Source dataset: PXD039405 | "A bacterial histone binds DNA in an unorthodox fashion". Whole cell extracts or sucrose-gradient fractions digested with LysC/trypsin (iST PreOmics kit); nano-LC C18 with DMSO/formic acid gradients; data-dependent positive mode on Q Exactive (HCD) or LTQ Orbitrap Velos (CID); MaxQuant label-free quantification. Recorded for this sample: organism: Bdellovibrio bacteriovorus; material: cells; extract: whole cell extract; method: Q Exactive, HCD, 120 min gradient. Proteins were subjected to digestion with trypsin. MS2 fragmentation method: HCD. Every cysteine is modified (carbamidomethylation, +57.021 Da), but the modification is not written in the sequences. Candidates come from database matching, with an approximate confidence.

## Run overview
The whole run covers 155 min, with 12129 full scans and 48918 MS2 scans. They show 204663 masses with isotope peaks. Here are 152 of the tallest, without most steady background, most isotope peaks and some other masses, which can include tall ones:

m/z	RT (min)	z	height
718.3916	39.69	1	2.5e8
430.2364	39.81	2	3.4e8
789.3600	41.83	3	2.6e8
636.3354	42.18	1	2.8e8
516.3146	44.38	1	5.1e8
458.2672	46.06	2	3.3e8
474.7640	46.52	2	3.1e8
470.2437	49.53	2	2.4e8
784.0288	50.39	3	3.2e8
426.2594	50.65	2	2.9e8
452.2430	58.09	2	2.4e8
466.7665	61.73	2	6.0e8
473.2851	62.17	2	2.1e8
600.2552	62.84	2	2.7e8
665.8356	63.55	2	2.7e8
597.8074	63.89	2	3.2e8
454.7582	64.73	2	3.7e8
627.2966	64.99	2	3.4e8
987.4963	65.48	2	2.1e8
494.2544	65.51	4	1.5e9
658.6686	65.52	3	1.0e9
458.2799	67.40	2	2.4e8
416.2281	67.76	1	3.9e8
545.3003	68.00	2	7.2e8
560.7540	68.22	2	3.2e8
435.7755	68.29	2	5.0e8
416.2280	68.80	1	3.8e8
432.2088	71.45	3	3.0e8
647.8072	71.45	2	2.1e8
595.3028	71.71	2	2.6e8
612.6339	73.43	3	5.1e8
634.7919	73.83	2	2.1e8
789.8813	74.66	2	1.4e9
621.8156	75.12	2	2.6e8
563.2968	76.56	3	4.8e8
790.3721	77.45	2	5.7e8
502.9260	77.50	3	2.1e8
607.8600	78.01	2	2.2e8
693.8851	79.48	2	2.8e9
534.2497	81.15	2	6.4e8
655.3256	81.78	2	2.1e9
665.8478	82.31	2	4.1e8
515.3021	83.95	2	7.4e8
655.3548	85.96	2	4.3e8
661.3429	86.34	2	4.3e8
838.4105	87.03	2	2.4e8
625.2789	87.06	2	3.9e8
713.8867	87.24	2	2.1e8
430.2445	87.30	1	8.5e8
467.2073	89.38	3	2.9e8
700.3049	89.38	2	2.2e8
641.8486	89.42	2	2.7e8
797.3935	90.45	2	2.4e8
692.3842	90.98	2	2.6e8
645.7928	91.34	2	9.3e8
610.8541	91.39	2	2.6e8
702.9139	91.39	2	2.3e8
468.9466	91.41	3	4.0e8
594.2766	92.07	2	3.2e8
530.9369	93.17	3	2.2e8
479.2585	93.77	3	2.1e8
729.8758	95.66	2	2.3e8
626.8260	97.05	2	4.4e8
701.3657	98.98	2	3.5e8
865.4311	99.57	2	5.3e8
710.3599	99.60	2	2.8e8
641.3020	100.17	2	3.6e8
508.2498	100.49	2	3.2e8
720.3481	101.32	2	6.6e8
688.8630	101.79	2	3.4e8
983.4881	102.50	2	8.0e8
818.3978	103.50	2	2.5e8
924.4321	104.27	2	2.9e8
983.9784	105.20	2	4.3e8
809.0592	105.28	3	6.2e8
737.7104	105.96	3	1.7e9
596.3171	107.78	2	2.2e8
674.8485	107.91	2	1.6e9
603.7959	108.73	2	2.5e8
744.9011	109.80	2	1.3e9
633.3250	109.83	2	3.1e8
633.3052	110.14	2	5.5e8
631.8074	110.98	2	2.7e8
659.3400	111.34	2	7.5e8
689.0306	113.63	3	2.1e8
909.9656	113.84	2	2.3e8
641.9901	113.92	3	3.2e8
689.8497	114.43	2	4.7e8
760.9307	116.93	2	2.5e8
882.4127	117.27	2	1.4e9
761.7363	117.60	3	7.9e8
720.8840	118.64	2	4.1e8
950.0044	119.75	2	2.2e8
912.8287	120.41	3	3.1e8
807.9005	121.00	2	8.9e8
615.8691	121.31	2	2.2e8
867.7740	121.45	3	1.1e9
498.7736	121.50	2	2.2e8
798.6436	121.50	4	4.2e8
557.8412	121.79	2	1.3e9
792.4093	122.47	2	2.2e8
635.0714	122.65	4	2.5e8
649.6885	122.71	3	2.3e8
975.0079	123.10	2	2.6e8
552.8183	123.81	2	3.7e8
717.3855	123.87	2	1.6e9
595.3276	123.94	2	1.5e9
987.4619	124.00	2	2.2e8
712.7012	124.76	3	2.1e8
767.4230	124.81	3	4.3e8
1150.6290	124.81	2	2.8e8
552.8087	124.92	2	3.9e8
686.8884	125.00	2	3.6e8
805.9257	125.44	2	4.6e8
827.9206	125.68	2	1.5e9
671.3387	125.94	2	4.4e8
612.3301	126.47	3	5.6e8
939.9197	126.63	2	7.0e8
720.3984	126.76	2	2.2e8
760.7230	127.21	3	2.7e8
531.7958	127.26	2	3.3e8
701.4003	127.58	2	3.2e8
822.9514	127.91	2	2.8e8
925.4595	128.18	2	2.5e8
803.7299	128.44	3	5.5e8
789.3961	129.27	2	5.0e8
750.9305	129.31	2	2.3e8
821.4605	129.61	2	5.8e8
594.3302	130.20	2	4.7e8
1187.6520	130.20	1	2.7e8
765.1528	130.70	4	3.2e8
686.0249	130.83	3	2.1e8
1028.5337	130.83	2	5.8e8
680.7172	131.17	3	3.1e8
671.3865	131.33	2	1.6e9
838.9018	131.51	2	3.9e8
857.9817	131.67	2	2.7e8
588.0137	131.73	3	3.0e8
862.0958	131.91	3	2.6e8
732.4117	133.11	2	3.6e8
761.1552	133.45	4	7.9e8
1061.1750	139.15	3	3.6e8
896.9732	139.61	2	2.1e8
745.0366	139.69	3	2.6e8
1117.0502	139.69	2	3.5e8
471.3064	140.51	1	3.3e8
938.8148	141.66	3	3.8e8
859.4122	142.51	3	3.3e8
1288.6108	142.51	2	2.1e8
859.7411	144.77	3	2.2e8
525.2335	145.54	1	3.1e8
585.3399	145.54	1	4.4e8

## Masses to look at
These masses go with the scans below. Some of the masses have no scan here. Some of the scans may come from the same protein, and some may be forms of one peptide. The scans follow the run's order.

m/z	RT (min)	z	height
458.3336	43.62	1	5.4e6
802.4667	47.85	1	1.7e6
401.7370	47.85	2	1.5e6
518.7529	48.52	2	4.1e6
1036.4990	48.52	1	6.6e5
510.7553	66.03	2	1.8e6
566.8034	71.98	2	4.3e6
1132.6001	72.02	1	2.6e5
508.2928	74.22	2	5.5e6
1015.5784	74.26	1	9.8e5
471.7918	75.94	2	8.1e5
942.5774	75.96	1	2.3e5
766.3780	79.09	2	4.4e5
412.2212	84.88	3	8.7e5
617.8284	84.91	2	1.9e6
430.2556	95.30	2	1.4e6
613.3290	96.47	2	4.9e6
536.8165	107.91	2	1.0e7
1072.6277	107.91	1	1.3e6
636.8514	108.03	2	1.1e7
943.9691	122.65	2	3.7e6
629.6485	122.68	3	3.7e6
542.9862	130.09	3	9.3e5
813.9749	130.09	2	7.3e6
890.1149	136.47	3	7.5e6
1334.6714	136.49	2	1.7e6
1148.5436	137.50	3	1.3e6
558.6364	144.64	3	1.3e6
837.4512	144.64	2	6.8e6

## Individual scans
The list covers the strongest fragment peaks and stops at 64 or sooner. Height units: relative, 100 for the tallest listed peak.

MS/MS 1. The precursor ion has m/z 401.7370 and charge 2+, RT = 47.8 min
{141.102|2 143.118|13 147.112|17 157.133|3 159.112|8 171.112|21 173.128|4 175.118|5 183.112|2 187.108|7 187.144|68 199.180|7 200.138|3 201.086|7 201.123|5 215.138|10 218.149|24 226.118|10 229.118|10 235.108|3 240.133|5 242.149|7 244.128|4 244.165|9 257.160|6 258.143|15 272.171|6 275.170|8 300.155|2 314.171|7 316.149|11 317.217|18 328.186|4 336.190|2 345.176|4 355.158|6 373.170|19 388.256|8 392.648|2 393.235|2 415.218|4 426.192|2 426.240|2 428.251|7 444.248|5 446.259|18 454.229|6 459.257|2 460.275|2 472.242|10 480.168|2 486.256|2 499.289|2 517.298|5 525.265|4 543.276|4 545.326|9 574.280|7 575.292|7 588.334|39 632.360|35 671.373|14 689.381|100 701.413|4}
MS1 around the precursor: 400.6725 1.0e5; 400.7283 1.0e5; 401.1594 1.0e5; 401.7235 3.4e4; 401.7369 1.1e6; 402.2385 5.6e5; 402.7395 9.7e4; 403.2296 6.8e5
Best candidate: LGSVEVAK - confident, 99%
From: Two-component response regulator (Bd2402, Q6MKI8)
Matched peaks:
147.112 → y1
218.149 → y2
317.217 → y3
446.259 → y4
545.326 → y5
632.360 → y6
689.381 → y7
171.112 → b2
258.143 → b3
486.256 → b5
200.138 → y2-H2O
201.123 → y2-NH3
428.251 → y4-H2O
671.373 → y7-H2O
336.190 → y7-H2O++
240.133 → b3-H2O
143.118 → a2
159.112 → int(SV-CO)
187.108 → int(SV)
226.118 → int(GSV-H2O)
229.118 → int(VE)
244.128 → int(GSV)
300.155 → int(EVA)
316.149 → int(SVE)
328.186 → int(VEV)
373.170 → int(GSVE)
415.218 → int(SVEV)

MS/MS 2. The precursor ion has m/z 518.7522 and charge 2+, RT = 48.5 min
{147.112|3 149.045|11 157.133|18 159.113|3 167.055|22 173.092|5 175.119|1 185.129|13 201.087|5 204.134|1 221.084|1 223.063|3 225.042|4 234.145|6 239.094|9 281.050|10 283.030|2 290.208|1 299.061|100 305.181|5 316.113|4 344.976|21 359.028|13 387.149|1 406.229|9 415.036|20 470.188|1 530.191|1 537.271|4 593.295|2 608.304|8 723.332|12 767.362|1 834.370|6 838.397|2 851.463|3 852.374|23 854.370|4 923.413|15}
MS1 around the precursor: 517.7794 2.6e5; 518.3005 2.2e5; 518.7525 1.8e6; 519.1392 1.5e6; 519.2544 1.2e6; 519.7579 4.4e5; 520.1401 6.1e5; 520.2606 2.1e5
Best candidate: LAEDAMTASK - confident, 99%
From: Two-component response regulator (Bd2402, Q6MKI8)
Matched peaks:
147.112 → y1
234.145 → y2
305.181 → y3
406.229 → y4
537.271 → y5
608.304 → y6
723.332 → y7
852.374 → y8
923.413 → y9
185.129 → b2
834.370 → y8-H2O
157.133 → a2
316.113 → int(AED)
387.149 → int(AEDA)

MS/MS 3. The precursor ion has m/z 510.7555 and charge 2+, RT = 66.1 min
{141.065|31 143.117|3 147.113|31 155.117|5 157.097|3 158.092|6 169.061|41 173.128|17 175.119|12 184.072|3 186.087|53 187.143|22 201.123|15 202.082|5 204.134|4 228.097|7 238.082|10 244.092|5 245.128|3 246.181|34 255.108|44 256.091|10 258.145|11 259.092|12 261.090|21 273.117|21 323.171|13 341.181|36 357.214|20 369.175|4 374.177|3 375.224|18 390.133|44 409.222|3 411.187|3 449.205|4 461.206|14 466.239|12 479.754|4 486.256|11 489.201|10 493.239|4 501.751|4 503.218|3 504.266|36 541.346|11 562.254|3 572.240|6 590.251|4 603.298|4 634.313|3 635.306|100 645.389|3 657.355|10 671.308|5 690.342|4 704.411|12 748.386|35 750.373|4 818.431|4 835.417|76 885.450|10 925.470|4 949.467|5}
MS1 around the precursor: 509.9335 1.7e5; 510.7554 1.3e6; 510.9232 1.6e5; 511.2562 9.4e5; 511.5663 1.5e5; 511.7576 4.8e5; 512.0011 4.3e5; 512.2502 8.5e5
Best candidate: ANSLMEEVK - confident, 99%
From: Two-component response regulator (Bd2402, Q6MKI8)
Matched peaks:
147.113 → y1
246.181 → y2
375.224 → y3
504.266 → y4
635.306 → y5
748.386 → y6
835.417 → y7
949.467 → y8
186.087 → b2
273.117 → b3
357.214 → y3-H2O
486.256 → y4-H2O
169.061 → b2-NH3
255.108 → b3-H2O
256.091 → b3-NH3
369.175 → b4-NH3
158.092 → a2
501.751 → precursor-H2O++
173.128 → int(SL-CO)
184.072 → int(NS-H2O)
201.123 → int(SL)
202.082 → int(NS)
259.092 → int(EE)
261.090 → int(ME)
374.177 → int(LME)
390.133 → int(MEE)
461.206 → int(SLME)
489.201 → int(MEEV)
503.218 → int(LMEE)

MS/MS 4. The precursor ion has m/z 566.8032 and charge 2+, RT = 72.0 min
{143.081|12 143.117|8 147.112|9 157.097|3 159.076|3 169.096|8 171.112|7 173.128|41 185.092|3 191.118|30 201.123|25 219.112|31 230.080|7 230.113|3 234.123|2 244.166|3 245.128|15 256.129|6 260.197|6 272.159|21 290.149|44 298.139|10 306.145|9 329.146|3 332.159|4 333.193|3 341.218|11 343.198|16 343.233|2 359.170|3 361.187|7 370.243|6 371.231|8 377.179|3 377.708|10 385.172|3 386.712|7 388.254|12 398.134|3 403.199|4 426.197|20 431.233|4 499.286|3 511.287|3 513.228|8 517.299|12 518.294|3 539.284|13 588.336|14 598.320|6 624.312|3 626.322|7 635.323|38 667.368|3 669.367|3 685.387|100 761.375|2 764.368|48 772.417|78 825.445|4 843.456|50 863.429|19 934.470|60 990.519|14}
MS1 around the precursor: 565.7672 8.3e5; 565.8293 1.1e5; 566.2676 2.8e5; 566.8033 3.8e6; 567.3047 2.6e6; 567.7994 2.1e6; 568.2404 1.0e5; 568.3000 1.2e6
Best candidate: AAFASPAEQLK - confident, 99%
From: Two-component response regulator (Bd2402, Q6MKI8)
Matched peaks:
147.112 → y1
260.197 → y2
388.254 → y3
517.299 → y4
588.336 → y5
685.387 → y6
343.198 → y6++
772.417 → y7
386.712 → y7++
843.456 → y8
990.519 → y9
143.081 → b2
290.149 → b3
361.187 → b4
370.243 → y3-H2O
371.231 → y3-NH3
499.286 → y4-H2O
667.368 → y6-H2O
377.708 → y7-H2O++
825.445 → y8-H2O
333.193 → a4
157.097 → int(SP-CO)
159.076 → int(AS)
169.096 → int(PA)
185.092 → int(SP)
191.118 → int(AF-CO)
219.112 → int(AF)
256.129 → int(ASP)
298.139 → int(PAE)
306.145 → int(FAS)
329.146 → int(AEQ)
377.179 → int(AFAS)
385.172 → int(SPAE)
403.199 → int(FASP)
426.197 → int(PAEQ)
539.284 → int(PAEQL)
Likely interfering peptide: TVAVEGFANAR (2+), giving b2 201.123, b3 272.159, y4 431.233, y6 635.323, y7 764.368, y9 934.470

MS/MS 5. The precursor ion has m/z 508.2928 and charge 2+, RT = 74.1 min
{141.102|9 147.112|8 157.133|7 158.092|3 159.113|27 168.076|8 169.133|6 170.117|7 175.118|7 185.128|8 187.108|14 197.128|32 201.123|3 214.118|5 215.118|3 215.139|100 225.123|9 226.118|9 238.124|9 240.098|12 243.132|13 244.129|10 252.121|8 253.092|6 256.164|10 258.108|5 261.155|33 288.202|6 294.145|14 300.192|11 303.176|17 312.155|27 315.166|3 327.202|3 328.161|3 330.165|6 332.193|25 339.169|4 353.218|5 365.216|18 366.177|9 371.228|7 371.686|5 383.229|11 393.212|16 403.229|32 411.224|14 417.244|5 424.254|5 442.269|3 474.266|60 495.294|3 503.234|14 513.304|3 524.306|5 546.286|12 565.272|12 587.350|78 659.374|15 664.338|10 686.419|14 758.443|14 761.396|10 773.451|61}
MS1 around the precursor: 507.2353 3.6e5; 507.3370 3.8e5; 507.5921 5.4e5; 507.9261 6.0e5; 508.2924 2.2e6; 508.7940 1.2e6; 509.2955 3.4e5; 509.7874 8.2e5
Best candidate: EISVLAAANK - confident, 99%
From: Two-component response regulator (Bd2402, Q6MKI8)
Matched peaks:
147.112 → y1
261.155 → y2
332.193 → y3
403.229 → y4
474.266 → y5
587.350 → y6
686.419 → y7
773.451 → y8
243.132 → b2
330.165 → b3
244.129 → y2-NH3
315.166 → y3-NH3
225.123 → b2-H2O
312.155 → b3-H2O
411.224 → b4-H2O
524.306 → b5-H2O
215.139 → a2
157.133 → int(LA-CO)
159.113 → int(SV-CO)
185.128 → int(LA)
187.108 → int(SV)
201.123 → int(IS)
214.118 → int(AAA)
256.164 → int(LAA)
300.192 → int(ISV)
327.202 → int(LAAA)
328.161 → int(AAAN)
371.228 → int(SVLA)

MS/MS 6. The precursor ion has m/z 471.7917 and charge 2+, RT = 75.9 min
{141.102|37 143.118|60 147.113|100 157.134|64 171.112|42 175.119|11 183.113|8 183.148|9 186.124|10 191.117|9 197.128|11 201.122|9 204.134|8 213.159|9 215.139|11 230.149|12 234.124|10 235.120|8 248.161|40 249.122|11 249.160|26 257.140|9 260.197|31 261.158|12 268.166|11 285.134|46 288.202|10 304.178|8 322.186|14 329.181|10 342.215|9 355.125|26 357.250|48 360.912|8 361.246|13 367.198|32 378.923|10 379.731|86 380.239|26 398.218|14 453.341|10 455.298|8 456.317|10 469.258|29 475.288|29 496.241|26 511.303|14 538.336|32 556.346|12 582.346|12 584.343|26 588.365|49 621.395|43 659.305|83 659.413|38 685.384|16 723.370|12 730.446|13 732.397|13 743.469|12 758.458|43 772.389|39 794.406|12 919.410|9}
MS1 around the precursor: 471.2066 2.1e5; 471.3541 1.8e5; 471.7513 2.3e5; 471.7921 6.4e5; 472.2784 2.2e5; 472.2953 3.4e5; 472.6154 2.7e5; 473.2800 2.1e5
Best candidate: AIHFLLTK - confident, 99%
From: Two-component response regulator (Bd2402, Q6MKI8)
Matched peaks:
147.113 → y1
248.161 → y2
361.246 → y3
621.395 → y5
758.458 → y6
379.731 → y6++
322.186 → b3
469.258 → b4
582.346 → b5
230.149 → y2-H2O
456.317 → y4-H2O
304.178 → b3-H2O
157.134 → a2
398.218 → int(IHF)
475.288 → int(FLLT)
511.303 → int(IHFL)
Likely interfering peptide: GLIYEGYK (2+), giving b2 171.112, y3 367.198, y4 496.241, y5 659.305, y6 772.389

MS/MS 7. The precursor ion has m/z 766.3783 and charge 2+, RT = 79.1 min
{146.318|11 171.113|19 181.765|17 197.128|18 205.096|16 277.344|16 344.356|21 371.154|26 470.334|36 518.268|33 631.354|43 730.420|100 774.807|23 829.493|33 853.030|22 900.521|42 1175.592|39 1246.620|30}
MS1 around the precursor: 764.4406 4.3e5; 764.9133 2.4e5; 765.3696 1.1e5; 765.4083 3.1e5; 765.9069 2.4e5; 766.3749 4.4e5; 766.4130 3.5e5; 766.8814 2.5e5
Best candidate: TPSADCAVVLTGGAGR - fairly confident, 90%
From: DUF218 domain-containing protein (Bd1767, Q6MM75)
Matched peaks:
518.268 → y6
631.354 → y7
730.420 → y8
829.493 → y9
900.521 → y10
1175.592 → y12
1246.620 → y13
171.113 → a2
371.154 → int(PSAD)

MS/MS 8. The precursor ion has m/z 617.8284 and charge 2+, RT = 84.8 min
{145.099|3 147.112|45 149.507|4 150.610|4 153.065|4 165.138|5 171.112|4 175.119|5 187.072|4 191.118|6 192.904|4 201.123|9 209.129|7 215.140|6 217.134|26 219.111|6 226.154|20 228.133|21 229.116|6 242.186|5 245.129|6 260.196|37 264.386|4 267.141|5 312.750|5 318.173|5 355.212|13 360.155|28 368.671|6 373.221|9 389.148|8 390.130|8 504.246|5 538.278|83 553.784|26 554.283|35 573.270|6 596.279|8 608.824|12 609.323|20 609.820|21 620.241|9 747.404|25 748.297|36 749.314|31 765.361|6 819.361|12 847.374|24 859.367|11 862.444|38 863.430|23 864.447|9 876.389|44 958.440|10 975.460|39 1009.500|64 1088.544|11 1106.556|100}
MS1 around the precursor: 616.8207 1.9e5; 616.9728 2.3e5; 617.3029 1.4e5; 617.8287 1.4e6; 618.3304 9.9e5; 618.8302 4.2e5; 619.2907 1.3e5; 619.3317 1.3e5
Best candidate: KPFDMEQVLK - confident, 99%
From: Two-component response regulator (Bd2402, Q6MKI8)
Matched peaks:
147.112 → y1
260.196 → y2
747.404 → y6
1009.500 → y8
1106.556 → y9
553.784 → y9++
226.154 → b2
373.221 → b3
876.389 → b7
975.460 → b8
1088.544 → b9
242.186 → y2-H2O
209.129 → b2-NH3
355.212 → b3-H2O
859.367 → b7-NH3
958.440 → b8-NH3
608.824 → precursor-H2O++
217.134 → int(PF-CO)
228.133 → int(QV)
245.129 → int(PF)
360.155 → int(PFD)
389.148 → int(MEQ)
620.241 → int(PFDME)
748.297 → int(PFDMEQ)
554.283 → y9++ 13C

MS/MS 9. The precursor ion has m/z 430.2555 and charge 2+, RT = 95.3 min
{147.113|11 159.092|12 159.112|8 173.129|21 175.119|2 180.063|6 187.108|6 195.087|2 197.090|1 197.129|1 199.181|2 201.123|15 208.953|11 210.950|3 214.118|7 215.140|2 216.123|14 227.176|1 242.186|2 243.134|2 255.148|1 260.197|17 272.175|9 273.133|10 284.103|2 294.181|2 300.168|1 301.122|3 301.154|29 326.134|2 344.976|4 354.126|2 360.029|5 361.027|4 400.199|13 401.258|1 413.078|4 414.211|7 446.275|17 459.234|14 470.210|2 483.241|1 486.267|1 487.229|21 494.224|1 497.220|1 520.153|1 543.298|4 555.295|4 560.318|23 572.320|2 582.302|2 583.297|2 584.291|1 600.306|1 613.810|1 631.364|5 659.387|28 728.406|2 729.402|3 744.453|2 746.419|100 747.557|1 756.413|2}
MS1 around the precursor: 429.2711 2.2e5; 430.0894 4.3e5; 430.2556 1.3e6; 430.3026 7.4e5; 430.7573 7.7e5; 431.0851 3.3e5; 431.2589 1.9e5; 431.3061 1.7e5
Best candidate: ISVNWLK - confident, 99%
From: Two-component response regulator (Bd2402, Q6MKI8)
Matched peaks:
147.113 → y1
260.197 → y2
446.275 → y3
560.318 → y4
659.387 → y5
746.419 → y6
201.123 → b2
242.186 → y2-H2O
728.406 → y6-H2O
582.302 → b5-H2O
173.129 → a2
159.112 → int(SV-CO)
187.108 → int(SV)
214.118 → int(VN)
272.175 → int(WL-CO)
300.168 → int(WL)
400.199 → int(VNW)
414.211 → int(NWL)
487.229 → int(SVNW)
159.092 → immonium W

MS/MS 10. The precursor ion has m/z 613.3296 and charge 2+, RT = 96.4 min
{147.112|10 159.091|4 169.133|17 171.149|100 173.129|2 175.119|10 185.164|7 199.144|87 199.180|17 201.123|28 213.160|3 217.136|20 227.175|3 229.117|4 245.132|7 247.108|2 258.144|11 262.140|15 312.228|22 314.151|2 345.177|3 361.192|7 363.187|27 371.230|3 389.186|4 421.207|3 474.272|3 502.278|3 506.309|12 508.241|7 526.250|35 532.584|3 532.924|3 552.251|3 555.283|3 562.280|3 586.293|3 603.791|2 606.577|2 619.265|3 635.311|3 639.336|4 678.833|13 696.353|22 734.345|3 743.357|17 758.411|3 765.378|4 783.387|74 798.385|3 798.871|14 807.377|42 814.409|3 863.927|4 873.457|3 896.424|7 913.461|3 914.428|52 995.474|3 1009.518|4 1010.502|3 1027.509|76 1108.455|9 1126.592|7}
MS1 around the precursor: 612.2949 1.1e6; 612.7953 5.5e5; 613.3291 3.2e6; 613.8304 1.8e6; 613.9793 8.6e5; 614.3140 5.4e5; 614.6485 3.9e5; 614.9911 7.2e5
Best candidate: VVLMSGIYTDK - confident, 99%
From: Two-component response regulator (Bd2402, Q6MKI8)
Matched peaks:
147.112 → y1
262.140 → y2
363.187 → y3
526.250 → y4
639.336 → y5
696.353 → y6
783.387 → y7
914.428 → y8
1027.509 → y9
1126.592 → y10
199.144 → b2
312.228 → b3
345.177 → y3-H2O
508.241 → y4-H2O
765.378 → y7-H2O
896.424 → y8-H2O
555.283 → y10-NH3++
171.149 → a2
185.164 → int(VL-CO)
213.160 → int(VL)
217.136 → int(LM-CO)
245.132 → int(LM)
258.144 → int(SGI)
389.186 → int(LMSG)
421.207 → int(SGIY)

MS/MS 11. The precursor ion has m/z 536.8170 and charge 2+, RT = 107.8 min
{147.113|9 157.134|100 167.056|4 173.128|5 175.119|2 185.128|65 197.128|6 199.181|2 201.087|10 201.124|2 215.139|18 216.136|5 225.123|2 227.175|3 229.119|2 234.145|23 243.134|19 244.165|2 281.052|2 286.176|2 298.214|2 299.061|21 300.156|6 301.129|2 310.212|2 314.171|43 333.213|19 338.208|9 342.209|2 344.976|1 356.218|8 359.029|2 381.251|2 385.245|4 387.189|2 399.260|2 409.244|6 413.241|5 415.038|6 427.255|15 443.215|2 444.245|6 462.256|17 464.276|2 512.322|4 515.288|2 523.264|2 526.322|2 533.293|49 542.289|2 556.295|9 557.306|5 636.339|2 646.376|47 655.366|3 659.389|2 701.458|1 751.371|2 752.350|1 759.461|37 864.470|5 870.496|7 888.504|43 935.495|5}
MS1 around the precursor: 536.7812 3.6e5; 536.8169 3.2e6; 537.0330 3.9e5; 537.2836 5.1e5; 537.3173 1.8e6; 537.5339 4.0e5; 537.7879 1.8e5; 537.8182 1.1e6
Best candidate: ALELLAEVSK - confident, 99%
From: Two-component response regulator (Bd2402, Q6MKI8)
Matched peaks:
147.113 → y1
234.145 → y2
333.213 → y3
462.256 → y4
533.293 → y5
646.376 → y6
759.461 → y7
888.504 → y8
185.128 → b2
314.171 → b3
427.255 → b4
216.136 → y2-H2O
444.245 → y4-H2O
870.496 → y8-H2O
409.244 → b4-H2O
157.134 → a2
286.176 → a3
399.260 → a4
199.181 → int(LL-CO)
201.087 → int(AE)
201.124 → int(EV-CO)
215.139 → int(LE-CO)
225.123 → int(LE-H2O)
227.175 → int(LL)
229.119 → int(EV)
243.134 → int(LE)
298.214 → int(LLA)
300.156 → int(AEV)
338.208 → int(LEL-H2O)
356.218 → int(LEL)
387.189 → int(AEVS)
413.241 → int(LAEV)

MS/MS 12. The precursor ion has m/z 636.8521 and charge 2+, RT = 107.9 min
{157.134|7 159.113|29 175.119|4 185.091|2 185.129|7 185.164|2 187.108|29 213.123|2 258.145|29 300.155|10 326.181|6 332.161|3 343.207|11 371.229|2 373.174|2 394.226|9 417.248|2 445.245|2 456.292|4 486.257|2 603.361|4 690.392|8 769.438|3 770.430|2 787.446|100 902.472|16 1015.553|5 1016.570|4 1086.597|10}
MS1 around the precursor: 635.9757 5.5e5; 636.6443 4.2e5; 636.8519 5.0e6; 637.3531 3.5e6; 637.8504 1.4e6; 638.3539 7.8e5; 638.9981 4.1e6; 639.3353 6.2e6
Best candidate: SVALDPSFIPAR - confident, 99%
From: Two-component response regulator (Bd2402, Q6MKI8)
Matched peaks:
175.119 → y1
343.207 → y3
456.292 → y4
603.361 → y5
690.392 → y6
787.446 → y7
394.226 → y7++
902.472 → y8
1015.553 → y9
1086.597 → y10
187.108 → b2
258.145 → b3
371.229 → b4
486.257 → b5
326.181 → y3-NH3
769.438 → y7-H2O
159.113 → a2
157.134 → int(AL-CO)
185.091 → int(PS)
185.129 → int(AL)
300.155 → int(ALD)
332.161 → int(PSF)
445.245 → int(PSFI)

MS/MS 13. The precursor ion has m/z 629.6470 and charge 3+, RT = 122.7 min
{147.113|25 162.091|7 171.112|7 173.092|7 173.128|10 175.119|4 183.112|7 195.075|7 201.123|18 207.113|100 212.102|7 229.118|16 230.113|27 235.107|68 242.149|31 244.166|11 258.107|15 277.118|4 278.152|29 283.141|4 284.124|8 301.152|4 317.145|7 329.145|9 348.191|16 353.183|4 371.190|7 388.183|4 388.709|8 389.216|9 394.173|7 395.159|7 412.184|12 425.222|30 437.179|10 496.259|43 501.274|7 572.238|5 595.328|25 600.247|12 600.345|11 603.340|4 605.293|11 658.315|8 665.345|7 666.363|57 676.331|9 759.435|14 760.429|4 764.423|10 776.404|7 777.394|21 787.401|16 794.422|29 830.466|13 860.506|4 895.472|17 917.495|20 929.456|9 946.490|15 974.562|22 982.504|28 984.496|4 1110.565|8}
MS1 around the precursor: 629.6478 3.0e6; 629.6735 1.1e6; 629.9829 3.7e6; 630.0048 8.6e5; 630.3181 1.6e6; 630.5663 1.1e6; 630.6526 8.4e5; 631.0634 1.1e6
Best candidate: SFIQEATQSTQAVAFMK - confident, 99%
From: Two-component response regulator (Bd2402, Q6MKI8)
Matched peaks:
147.113 → y1
278.152 → y2
425.222 → y3
496.259 → y4
595.328 → y5
666.363 → y6
794.422 → y7
895.472 → y8
982.504 → y9
1110.565 → y10
235.107 → b2
348.191 → b3
605.293 → b5
676.331 → b6
777.394 → y7-NH3
658.315 → b6-H2O
207.113 → a2
171.112 → int(AV)
173.092 → int(AT)
212.102 → int(TQ-H2O)
230.113 → int(TQ)
242.149 → int(IQ)
258.107 → int(QE)
283.141 → int(ATQ-H2O)
301.152 → int(ATQ)
317.145 → int(TQS)
329.145 → int(QEA)
353.183 → int(IQE-H2O)
371.190 → int(IQE)
388.183 → int(ATQS)
389.216 → int(FIQ)

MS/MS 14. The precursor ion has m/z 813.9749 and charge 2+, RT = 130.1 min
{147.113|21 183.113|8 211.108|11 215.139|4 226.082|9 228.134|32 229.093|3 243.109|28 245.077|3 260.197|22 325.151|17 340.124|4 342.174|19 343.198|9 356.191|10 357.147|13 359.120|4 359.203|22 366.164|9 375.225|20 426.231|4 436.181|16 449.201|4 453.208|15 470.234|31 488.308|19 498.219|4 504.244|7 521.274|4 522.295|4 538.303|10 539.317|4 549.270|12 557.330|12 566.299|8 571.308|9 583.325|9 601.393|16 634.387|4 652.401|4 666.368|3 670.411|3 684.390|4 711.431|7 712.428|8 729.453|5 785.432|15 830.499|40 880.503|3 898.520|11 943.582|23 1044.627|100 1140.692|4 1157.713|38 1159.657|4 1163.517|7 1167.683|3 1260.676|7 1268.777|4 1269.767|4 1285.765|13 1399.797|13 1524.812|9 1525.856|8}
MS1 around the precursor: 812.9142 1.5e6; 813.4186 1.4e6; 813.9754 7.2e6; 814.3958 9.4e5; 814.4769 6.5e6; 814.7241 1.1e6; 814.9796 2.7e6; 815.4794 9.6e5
Best candidate: LNNQITLTQLLDIK - confident, 99%
From: Two-component response regulator (Bd2402, Q6MKI8)
Matched peaks:
147.113 → y1
260.197 → y2
375.225 → y3
488.308 → y4
601.393 → y5
729.453 → y6
830.499 → y7
943.582 → y8
1044.627 → y9
1157.713 → y10
1285.765 → y11
1399.797 → y12
228.134 → b2
342.174 → b3
470.234 → b4
583.325 → b5
711.431 → y6-H2O
712.428 → y6-NH3
1140.692 → y10-NH3
634.387 → y11-H2O++
211.108 → b2-NH3
325.151 → b3-NH3
453.208 → b4-NH3
566.299 → b5-NH3
666.368 → b6-H2O
215.139 → int(IT)
229.093 → int(NN)
243.109 → int(NQ)
343.198 → int(QIT)
356.191 → int(NQI)

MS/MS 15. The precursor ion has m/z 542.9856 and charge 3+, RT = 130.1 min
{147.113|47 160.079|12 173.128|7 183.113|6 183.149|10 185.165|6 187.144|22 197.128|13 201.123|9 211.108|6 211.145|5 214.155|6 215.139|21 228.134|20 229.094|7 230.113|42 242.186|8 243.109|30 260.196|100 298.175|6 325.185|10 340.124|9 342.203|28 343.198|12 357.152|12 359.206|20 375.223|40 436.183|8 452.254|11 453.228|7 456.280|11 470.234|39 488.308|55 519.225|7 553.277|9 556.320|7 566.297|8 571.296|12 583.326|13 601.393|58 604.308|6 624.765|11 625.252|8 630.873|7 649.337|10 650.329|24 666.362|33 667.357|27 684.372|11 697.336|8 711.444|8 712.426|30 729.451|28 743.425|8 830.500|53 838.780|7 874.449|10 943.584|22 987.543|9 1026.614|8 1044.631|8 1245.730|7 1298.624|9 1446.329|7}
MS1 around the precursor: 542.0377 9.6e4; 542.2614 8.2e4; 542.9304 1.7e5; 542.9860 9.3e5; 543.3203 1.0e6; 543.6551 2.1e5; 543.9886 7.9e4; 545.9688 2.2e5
The same neutral mass as scan 14, in a different charge state and at about the same time. Shared peaks include that scan's y2, y3, y4, y5, y6, y7, y8 and y9.
Best candidate: LNNQITLTQLLDIK - confident, 99%
From: Two-component response regulator (Bd2402, Q6MKI8)
Matched peaks:
147.113 → y1
260.196 → y2
375.223 → y3
488.308 → y4
601.393 → y5
729.451 → y6
830.500 → y7
943.584 → y8
1044.631 → y9
228.134 → b2
470.234 → b4
583.326 → b5
684.372 → b6
242.186 → y2-H2O
711.444 → y6-H2O
712.426 → y6-NH3
1026.614 → y9-H2O
211.108 → b2-NH3
566.297 → b5-NH3
666.362 → b6-H2O
187.144 → int(IT-CO)
197.128 → int(IT-H2O)
215.139 → int(IT)
229.094 → int(NN)
230.113 → int(TQ)
243.109 → int(NQ)
325.185 → int(QIT-H2O)
342.203 → int(LLD)
343.198 → int(QIT)
357.152 → int(NNQ)
456.280 → int(QITL)

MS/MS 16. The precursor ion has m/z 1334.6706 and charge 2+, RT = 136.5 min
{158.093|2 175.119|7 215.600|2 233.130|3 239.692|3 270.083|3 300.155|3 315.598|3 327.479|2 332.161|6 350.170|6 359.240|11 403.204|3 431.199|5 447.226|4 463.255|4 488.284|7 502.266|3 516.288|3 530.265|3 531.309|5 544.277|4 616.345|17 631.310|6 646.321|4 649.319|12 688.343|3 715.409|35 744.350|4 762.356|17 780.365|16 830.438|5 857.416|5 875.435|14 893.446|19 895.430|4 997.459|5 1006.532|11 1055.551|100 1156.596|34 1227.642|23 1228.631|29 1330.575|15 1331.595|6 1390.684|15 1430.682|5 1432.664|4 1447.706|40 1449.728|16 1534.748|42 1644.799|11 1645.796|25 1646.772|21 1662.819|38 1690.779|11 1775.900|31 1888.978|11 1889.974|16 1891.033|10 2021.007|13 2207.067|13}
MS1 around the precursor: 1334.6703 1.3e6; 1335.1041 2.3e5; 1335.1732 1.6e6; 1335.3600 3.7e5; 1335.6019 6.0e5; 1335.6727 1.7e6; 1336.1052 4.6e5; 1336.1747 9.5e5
Best candidate: TTFLGEMLIQSGYATPQDVQEALR - confident, 99%
From: Two-component response regulator (Bd2402, Q6MKI8)
Matched peaks:
175.119 → y1
359.240 → y3
488.284 → y4
616.345 → y5
715.409 → y6
830.438 → y7
1055.551 → y9
1156.596 → y10
1227.642 → y11
1390.684 → y12
1447.706 → y13
1534.748 → y14
1662.819 → y15
1775.900 → y16
1888.978 → y17
350.170 → b3
463.255 → b4
649.319 → b6
780.365 → b7
893.446 → b8
1006.532 → b9
158.093 → y1-NH3
1430.682 → y13-NH3
1644.799 → y15-H2O
1645.796 → y15-NH3
332.161 → b3-H2O
502.266 → b5-H2O
631.310 → b6-H2O
762.356 → b7-H2O
875.435 → b8-H2O
300.155 → int(LGE)
431.199 → int(LGEM)
447.226 → int(FLGE)
1889.974 → y17 13C

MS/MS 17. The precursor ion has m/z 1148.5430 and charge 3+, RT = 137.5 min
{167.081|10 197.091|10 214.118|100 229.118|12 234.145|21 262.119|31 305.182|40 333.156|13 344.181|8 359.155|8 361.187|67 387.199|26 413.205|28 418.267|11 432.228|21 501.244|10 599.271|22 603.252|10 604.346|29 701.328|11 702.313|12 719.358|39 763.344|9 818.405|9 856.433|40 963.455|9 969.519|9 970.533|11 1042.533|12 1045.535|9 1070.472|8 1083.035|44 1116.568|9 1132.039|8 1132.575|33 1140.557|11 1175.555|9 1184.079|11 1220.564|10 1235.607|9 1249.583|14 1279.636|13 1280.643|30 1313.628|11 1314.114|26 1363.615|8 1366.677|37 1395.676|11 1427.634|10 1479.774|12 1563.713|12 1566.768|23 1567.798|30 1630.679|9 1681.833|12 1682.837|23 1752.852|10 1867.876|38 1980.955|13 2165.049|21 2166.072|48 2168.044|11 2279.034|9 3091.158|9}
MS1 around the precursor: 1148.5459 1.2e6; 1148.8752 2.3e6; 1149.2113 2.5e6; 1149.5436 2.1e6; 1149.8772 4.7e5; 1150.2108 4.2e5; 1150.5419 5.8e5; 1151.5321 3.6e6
Best candidate: VNFASAEVEMSNPSIDADSLSFYLHDWIASK - confident, 99%
From: Two-component response regulator (Bd2402, Q6MKI8)
Matched peaks:
234.145 → y2
305.182 → y3
418.267 → y4
604.346 → y5
719.358 → y6
856.433 → y7
969.519 → y8
1132.575 → y9
1279.636 → y10
1366.677 → y11
1479.774 → y12
1566.768 → y13
1681.833 → y14
1752.852 → y15
1867.876 → y16
1980.955 → y17
2165.049 → y19
1083.035 → y19++
1313.628 → y23++
214.118 → b2
361.187 → b3
432.228 → b4
818.405 → b8
197.091 → b2-NH3
501.244 → b5-H2O
701.328 → b7-H2O
702.313 → b7-NH3
229.118 → int(EV)
262.119 → int(NF)
333.156 → int(NFA)
359.155 → int(ASAE)
413.205 → int(PSID)
599.271 → int(PSIDAD)
1682.837 → y14 13C

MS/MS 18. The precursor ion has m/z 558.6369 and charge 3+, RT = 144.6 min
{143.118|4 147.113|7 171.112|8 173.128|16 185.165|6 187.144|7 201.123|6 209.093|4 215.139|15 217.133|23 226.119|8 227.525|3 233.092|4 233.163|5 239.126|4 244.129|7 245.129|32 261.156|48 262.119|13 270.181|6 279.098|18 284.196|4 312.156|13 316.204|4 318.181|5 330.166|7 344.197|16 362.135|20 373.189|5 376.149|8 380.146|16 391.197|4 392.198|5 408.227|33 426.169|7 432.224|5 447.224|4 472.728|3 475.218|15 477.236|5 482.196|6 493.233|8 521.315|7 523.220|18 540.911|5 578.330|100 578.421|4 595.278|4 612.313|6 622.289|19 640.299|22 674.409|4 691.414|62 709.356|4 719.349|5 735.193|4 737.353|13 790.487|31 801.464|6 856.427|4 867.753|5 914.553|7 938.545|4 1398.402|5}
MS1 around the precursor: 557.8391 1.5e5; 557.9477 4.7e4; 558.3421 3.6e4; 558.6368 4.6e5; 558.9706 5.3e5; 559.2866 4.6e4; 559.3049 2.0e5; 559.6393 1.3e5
Best candidate: YDTLFPFVIGLFNK - confident, 99%
From: Two-component response regulator (Bd2402, Q6MKI8)
Matched peaks:
147.113 → y1
261.156 → y2
408.227 → y3
521.315 → y4
578.330 → y5
691.414 → y6
790.487 → y7
279.098 → b2
380.146 → b3
493.233 → b4
640.299 → b5
737.353 → b6
244.129 → y2-NH3
391.197 → y3-NH3
362.135 → b3-H2O
475.218 → b4-H2O
622.289 → b5-H2O
719.349 → b6-H2O
709.356 → a6
143.118 → int(IG-CO)
171.112 → int(IG)
187.144 → int(TL-CO)
215.139 → int(TL)
217.133 → int(FP-CO)
245.129 → int(FP)
262.119 → int(FN)
270.181 → int(VIG)
284.196 → int(IGL)
312.156 → int(DTL-H2O)
318.181 → int(GLF)
330.166 → int(DTL)
344.197 → int(PFV)
392.198 → int(FPF)
432.224 → int(GLFN)
477.236 → int(DTLF)

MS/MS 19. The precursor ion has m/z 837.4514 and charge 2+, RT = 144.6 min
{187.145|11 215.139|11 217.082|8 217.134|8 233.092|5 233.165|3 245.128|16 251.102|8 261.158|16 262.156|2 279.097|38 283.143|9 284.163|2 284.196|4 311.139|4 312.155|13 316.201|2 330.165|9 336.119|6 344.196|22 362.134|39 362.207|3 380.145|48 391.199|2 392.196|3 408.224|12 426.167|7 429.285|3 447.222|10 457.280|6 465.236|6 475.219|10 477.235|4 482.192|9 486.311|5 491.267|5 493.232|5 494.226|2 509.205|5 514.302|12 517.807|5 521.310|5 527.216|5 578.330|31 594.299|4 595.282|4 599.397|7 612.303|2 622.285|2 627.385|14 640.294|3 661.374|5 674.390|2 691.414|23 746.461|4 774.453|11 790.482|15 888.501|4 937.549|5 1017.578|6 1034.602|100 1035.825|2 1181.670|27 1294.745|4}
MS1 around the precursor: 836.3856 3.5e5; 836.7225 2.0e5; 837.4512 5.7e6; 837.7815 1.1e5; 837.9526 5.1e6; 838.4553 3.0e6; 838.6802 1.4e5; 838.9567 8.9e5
The same neutral mass as scan 18, at another charge and at about the same time. Shared peaks include that scan's b4, b5, y2, y3, y4, y5, y6 and y7.
Best candidate: YDTLFPFVIGLFNK - confident, 99%
From: Two-component response regulator (Bd2402, Q6MKI8)
Matched peaks:
261.158 → y2
408.224 → y3
521.310 → y4
578.330 → y5
691.414 → y6
790.482 → y7
937.549 → y8
1034.602 → y9
517.807 → y9++
1181.670 → y10
1294.745 → y11
279.097 → b2
380.145 → b3
493.232 → b4
640.294 → b5
391.199 → y3-NH3
674.390 → y6-NH3
1017.578 → y9-NH3
362.134 → b3-H2O
475.219 → b4-H2O
622.285 → b5-H2O
251.102 → a2
465.236 → a4
612.303 → a5
187.145 → int(TL-CO)
215.139 → int(TL)
217.082 → int(DT)
217.134 → int(FP-CO)
245.128 → int(FP)
284.196 → int(IGL)
312.155 → int(DTL-H2O)
330.165 → int(DTL)
344.196 → int(PFV)
362.207 → int(TLF)
392.196 → int(FPF)
457.280 → int(PFVI)
477.235 → int(DTLF)
491.267 → int(FPFV)
514.302 → int(PFVIG)
627.385 → int(PFVIGL)

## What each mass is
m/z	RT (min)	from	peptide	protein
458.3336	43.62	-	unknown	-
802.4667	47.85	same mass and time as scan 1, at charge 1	LGSVEVAK	Two-component response regulator (Q6MKI8)
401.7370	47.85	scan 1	LGSVEVAK	Two-component response regulator (Q6MKI8)
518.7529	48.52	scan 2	LAEDAMTASK	Two-component response regulator (Q6MKI8)
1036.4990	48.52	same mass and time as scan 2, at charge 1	LAEDAMTASK	Two-component response regulator (Q6MKI8)
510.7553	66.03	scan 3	ANSLMEEVK	Two-component response regulator (Q6MKI8)
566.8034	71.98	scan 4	AAFASPAEQLK	Two-component response regulator (Q6MKI8)
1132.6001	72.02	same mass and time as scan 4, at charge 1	AAFASPAEQLK	Two-component response regulator (Q6MKI8)
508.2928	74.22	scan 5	EISVLAAANK	Two-component response regulator (Q6MKI8)
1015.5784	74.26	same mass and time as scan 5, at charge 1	EISVLAAANK	Two-component response regulator (Q6MKI8)
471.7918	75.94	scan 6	AIHFLLTK	Two-component response regulator (Q6MKI8)
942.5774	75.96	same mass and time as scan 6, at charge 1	AIHFLLTK	Two-component response regulator (Q6MKI8)
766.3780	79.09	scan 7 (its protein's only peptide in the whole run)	TPSADCAVVLTGGAGR	DUF218 domain-containing protein (Q6MM75) (rests on one peptide)
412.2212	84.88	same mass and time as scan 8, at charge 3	KPFDMEQVLK	Two-component response regulator (Q6MKI8)
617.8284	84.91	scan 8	KPFDMEQVLK	Two-component response regulator (Q6MKI8)
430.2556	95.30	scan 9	ISVNWLK	Two-component response regulator (Q6MKI8)
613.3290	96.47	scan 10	VVLMSGIYTDK	Two-component response regulator (Q6MKI8)
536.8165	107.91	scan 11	ALELLAEVSK	Two-component response regulator (Q6MKI8)
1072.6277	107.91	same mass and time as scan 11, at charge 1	ALELLAEVSK	Two-component response regulator (Q6MKI8)
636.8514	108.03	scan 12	SVALDPSFIPAR	Two-component response regulator (Q6MKI8)
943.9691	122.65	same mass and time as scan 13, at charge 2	SFIQEATQSTQAVAFMK	Two-component response regulator (Q6MKI8)
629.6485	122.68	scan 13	SFIQEATQSTQAVAFMK	Two-component response regulator (Q6MKI8)
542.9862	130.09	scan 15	LNNQITLTQLLDIK	Two-component response regulator (Q6MKI8)
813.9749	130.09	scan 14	LNNQITLTQLLDIK	Two-component response regulator (Q6MKI8)
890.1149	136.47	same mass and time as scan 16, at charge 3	TTFLGEMLIQSGYATPQDVQEALR	Two-component response regulator (Q6MKI8)
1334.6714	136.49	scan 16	TTFLGEMLIQSGYATPQDVQEALR	Two-component response regulator (Q6MKI8)
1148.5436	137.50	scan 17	VNFASAEVEMSNPSIDADSLSFYLHDWIASK	Two-component response regulator (Q6MKI8)
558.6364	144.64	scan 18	YDTLFPFVIGLFNK	Two-component response regulator (Q6MKI8)
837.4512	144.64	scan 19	YDTLFPFVIGLFNK	Two-component response regulator (Q6MKI8)

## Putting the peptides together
- Scans 1, 2, 3, 4, 5, 6, 8, 9, 10, 11, 12, 13, 14, 15, 16, 17, 18 and 19: 16 peptides of Two-component response regulator (Bd2402, Q6MKI8). These scans cover residues 83-120, 212-235, 280-317, 356-369, 379-386, 395-405, 467-476, 499-507, 518-527, 544-551, 572-585, 600-611 and 613-622 of its 642 residues.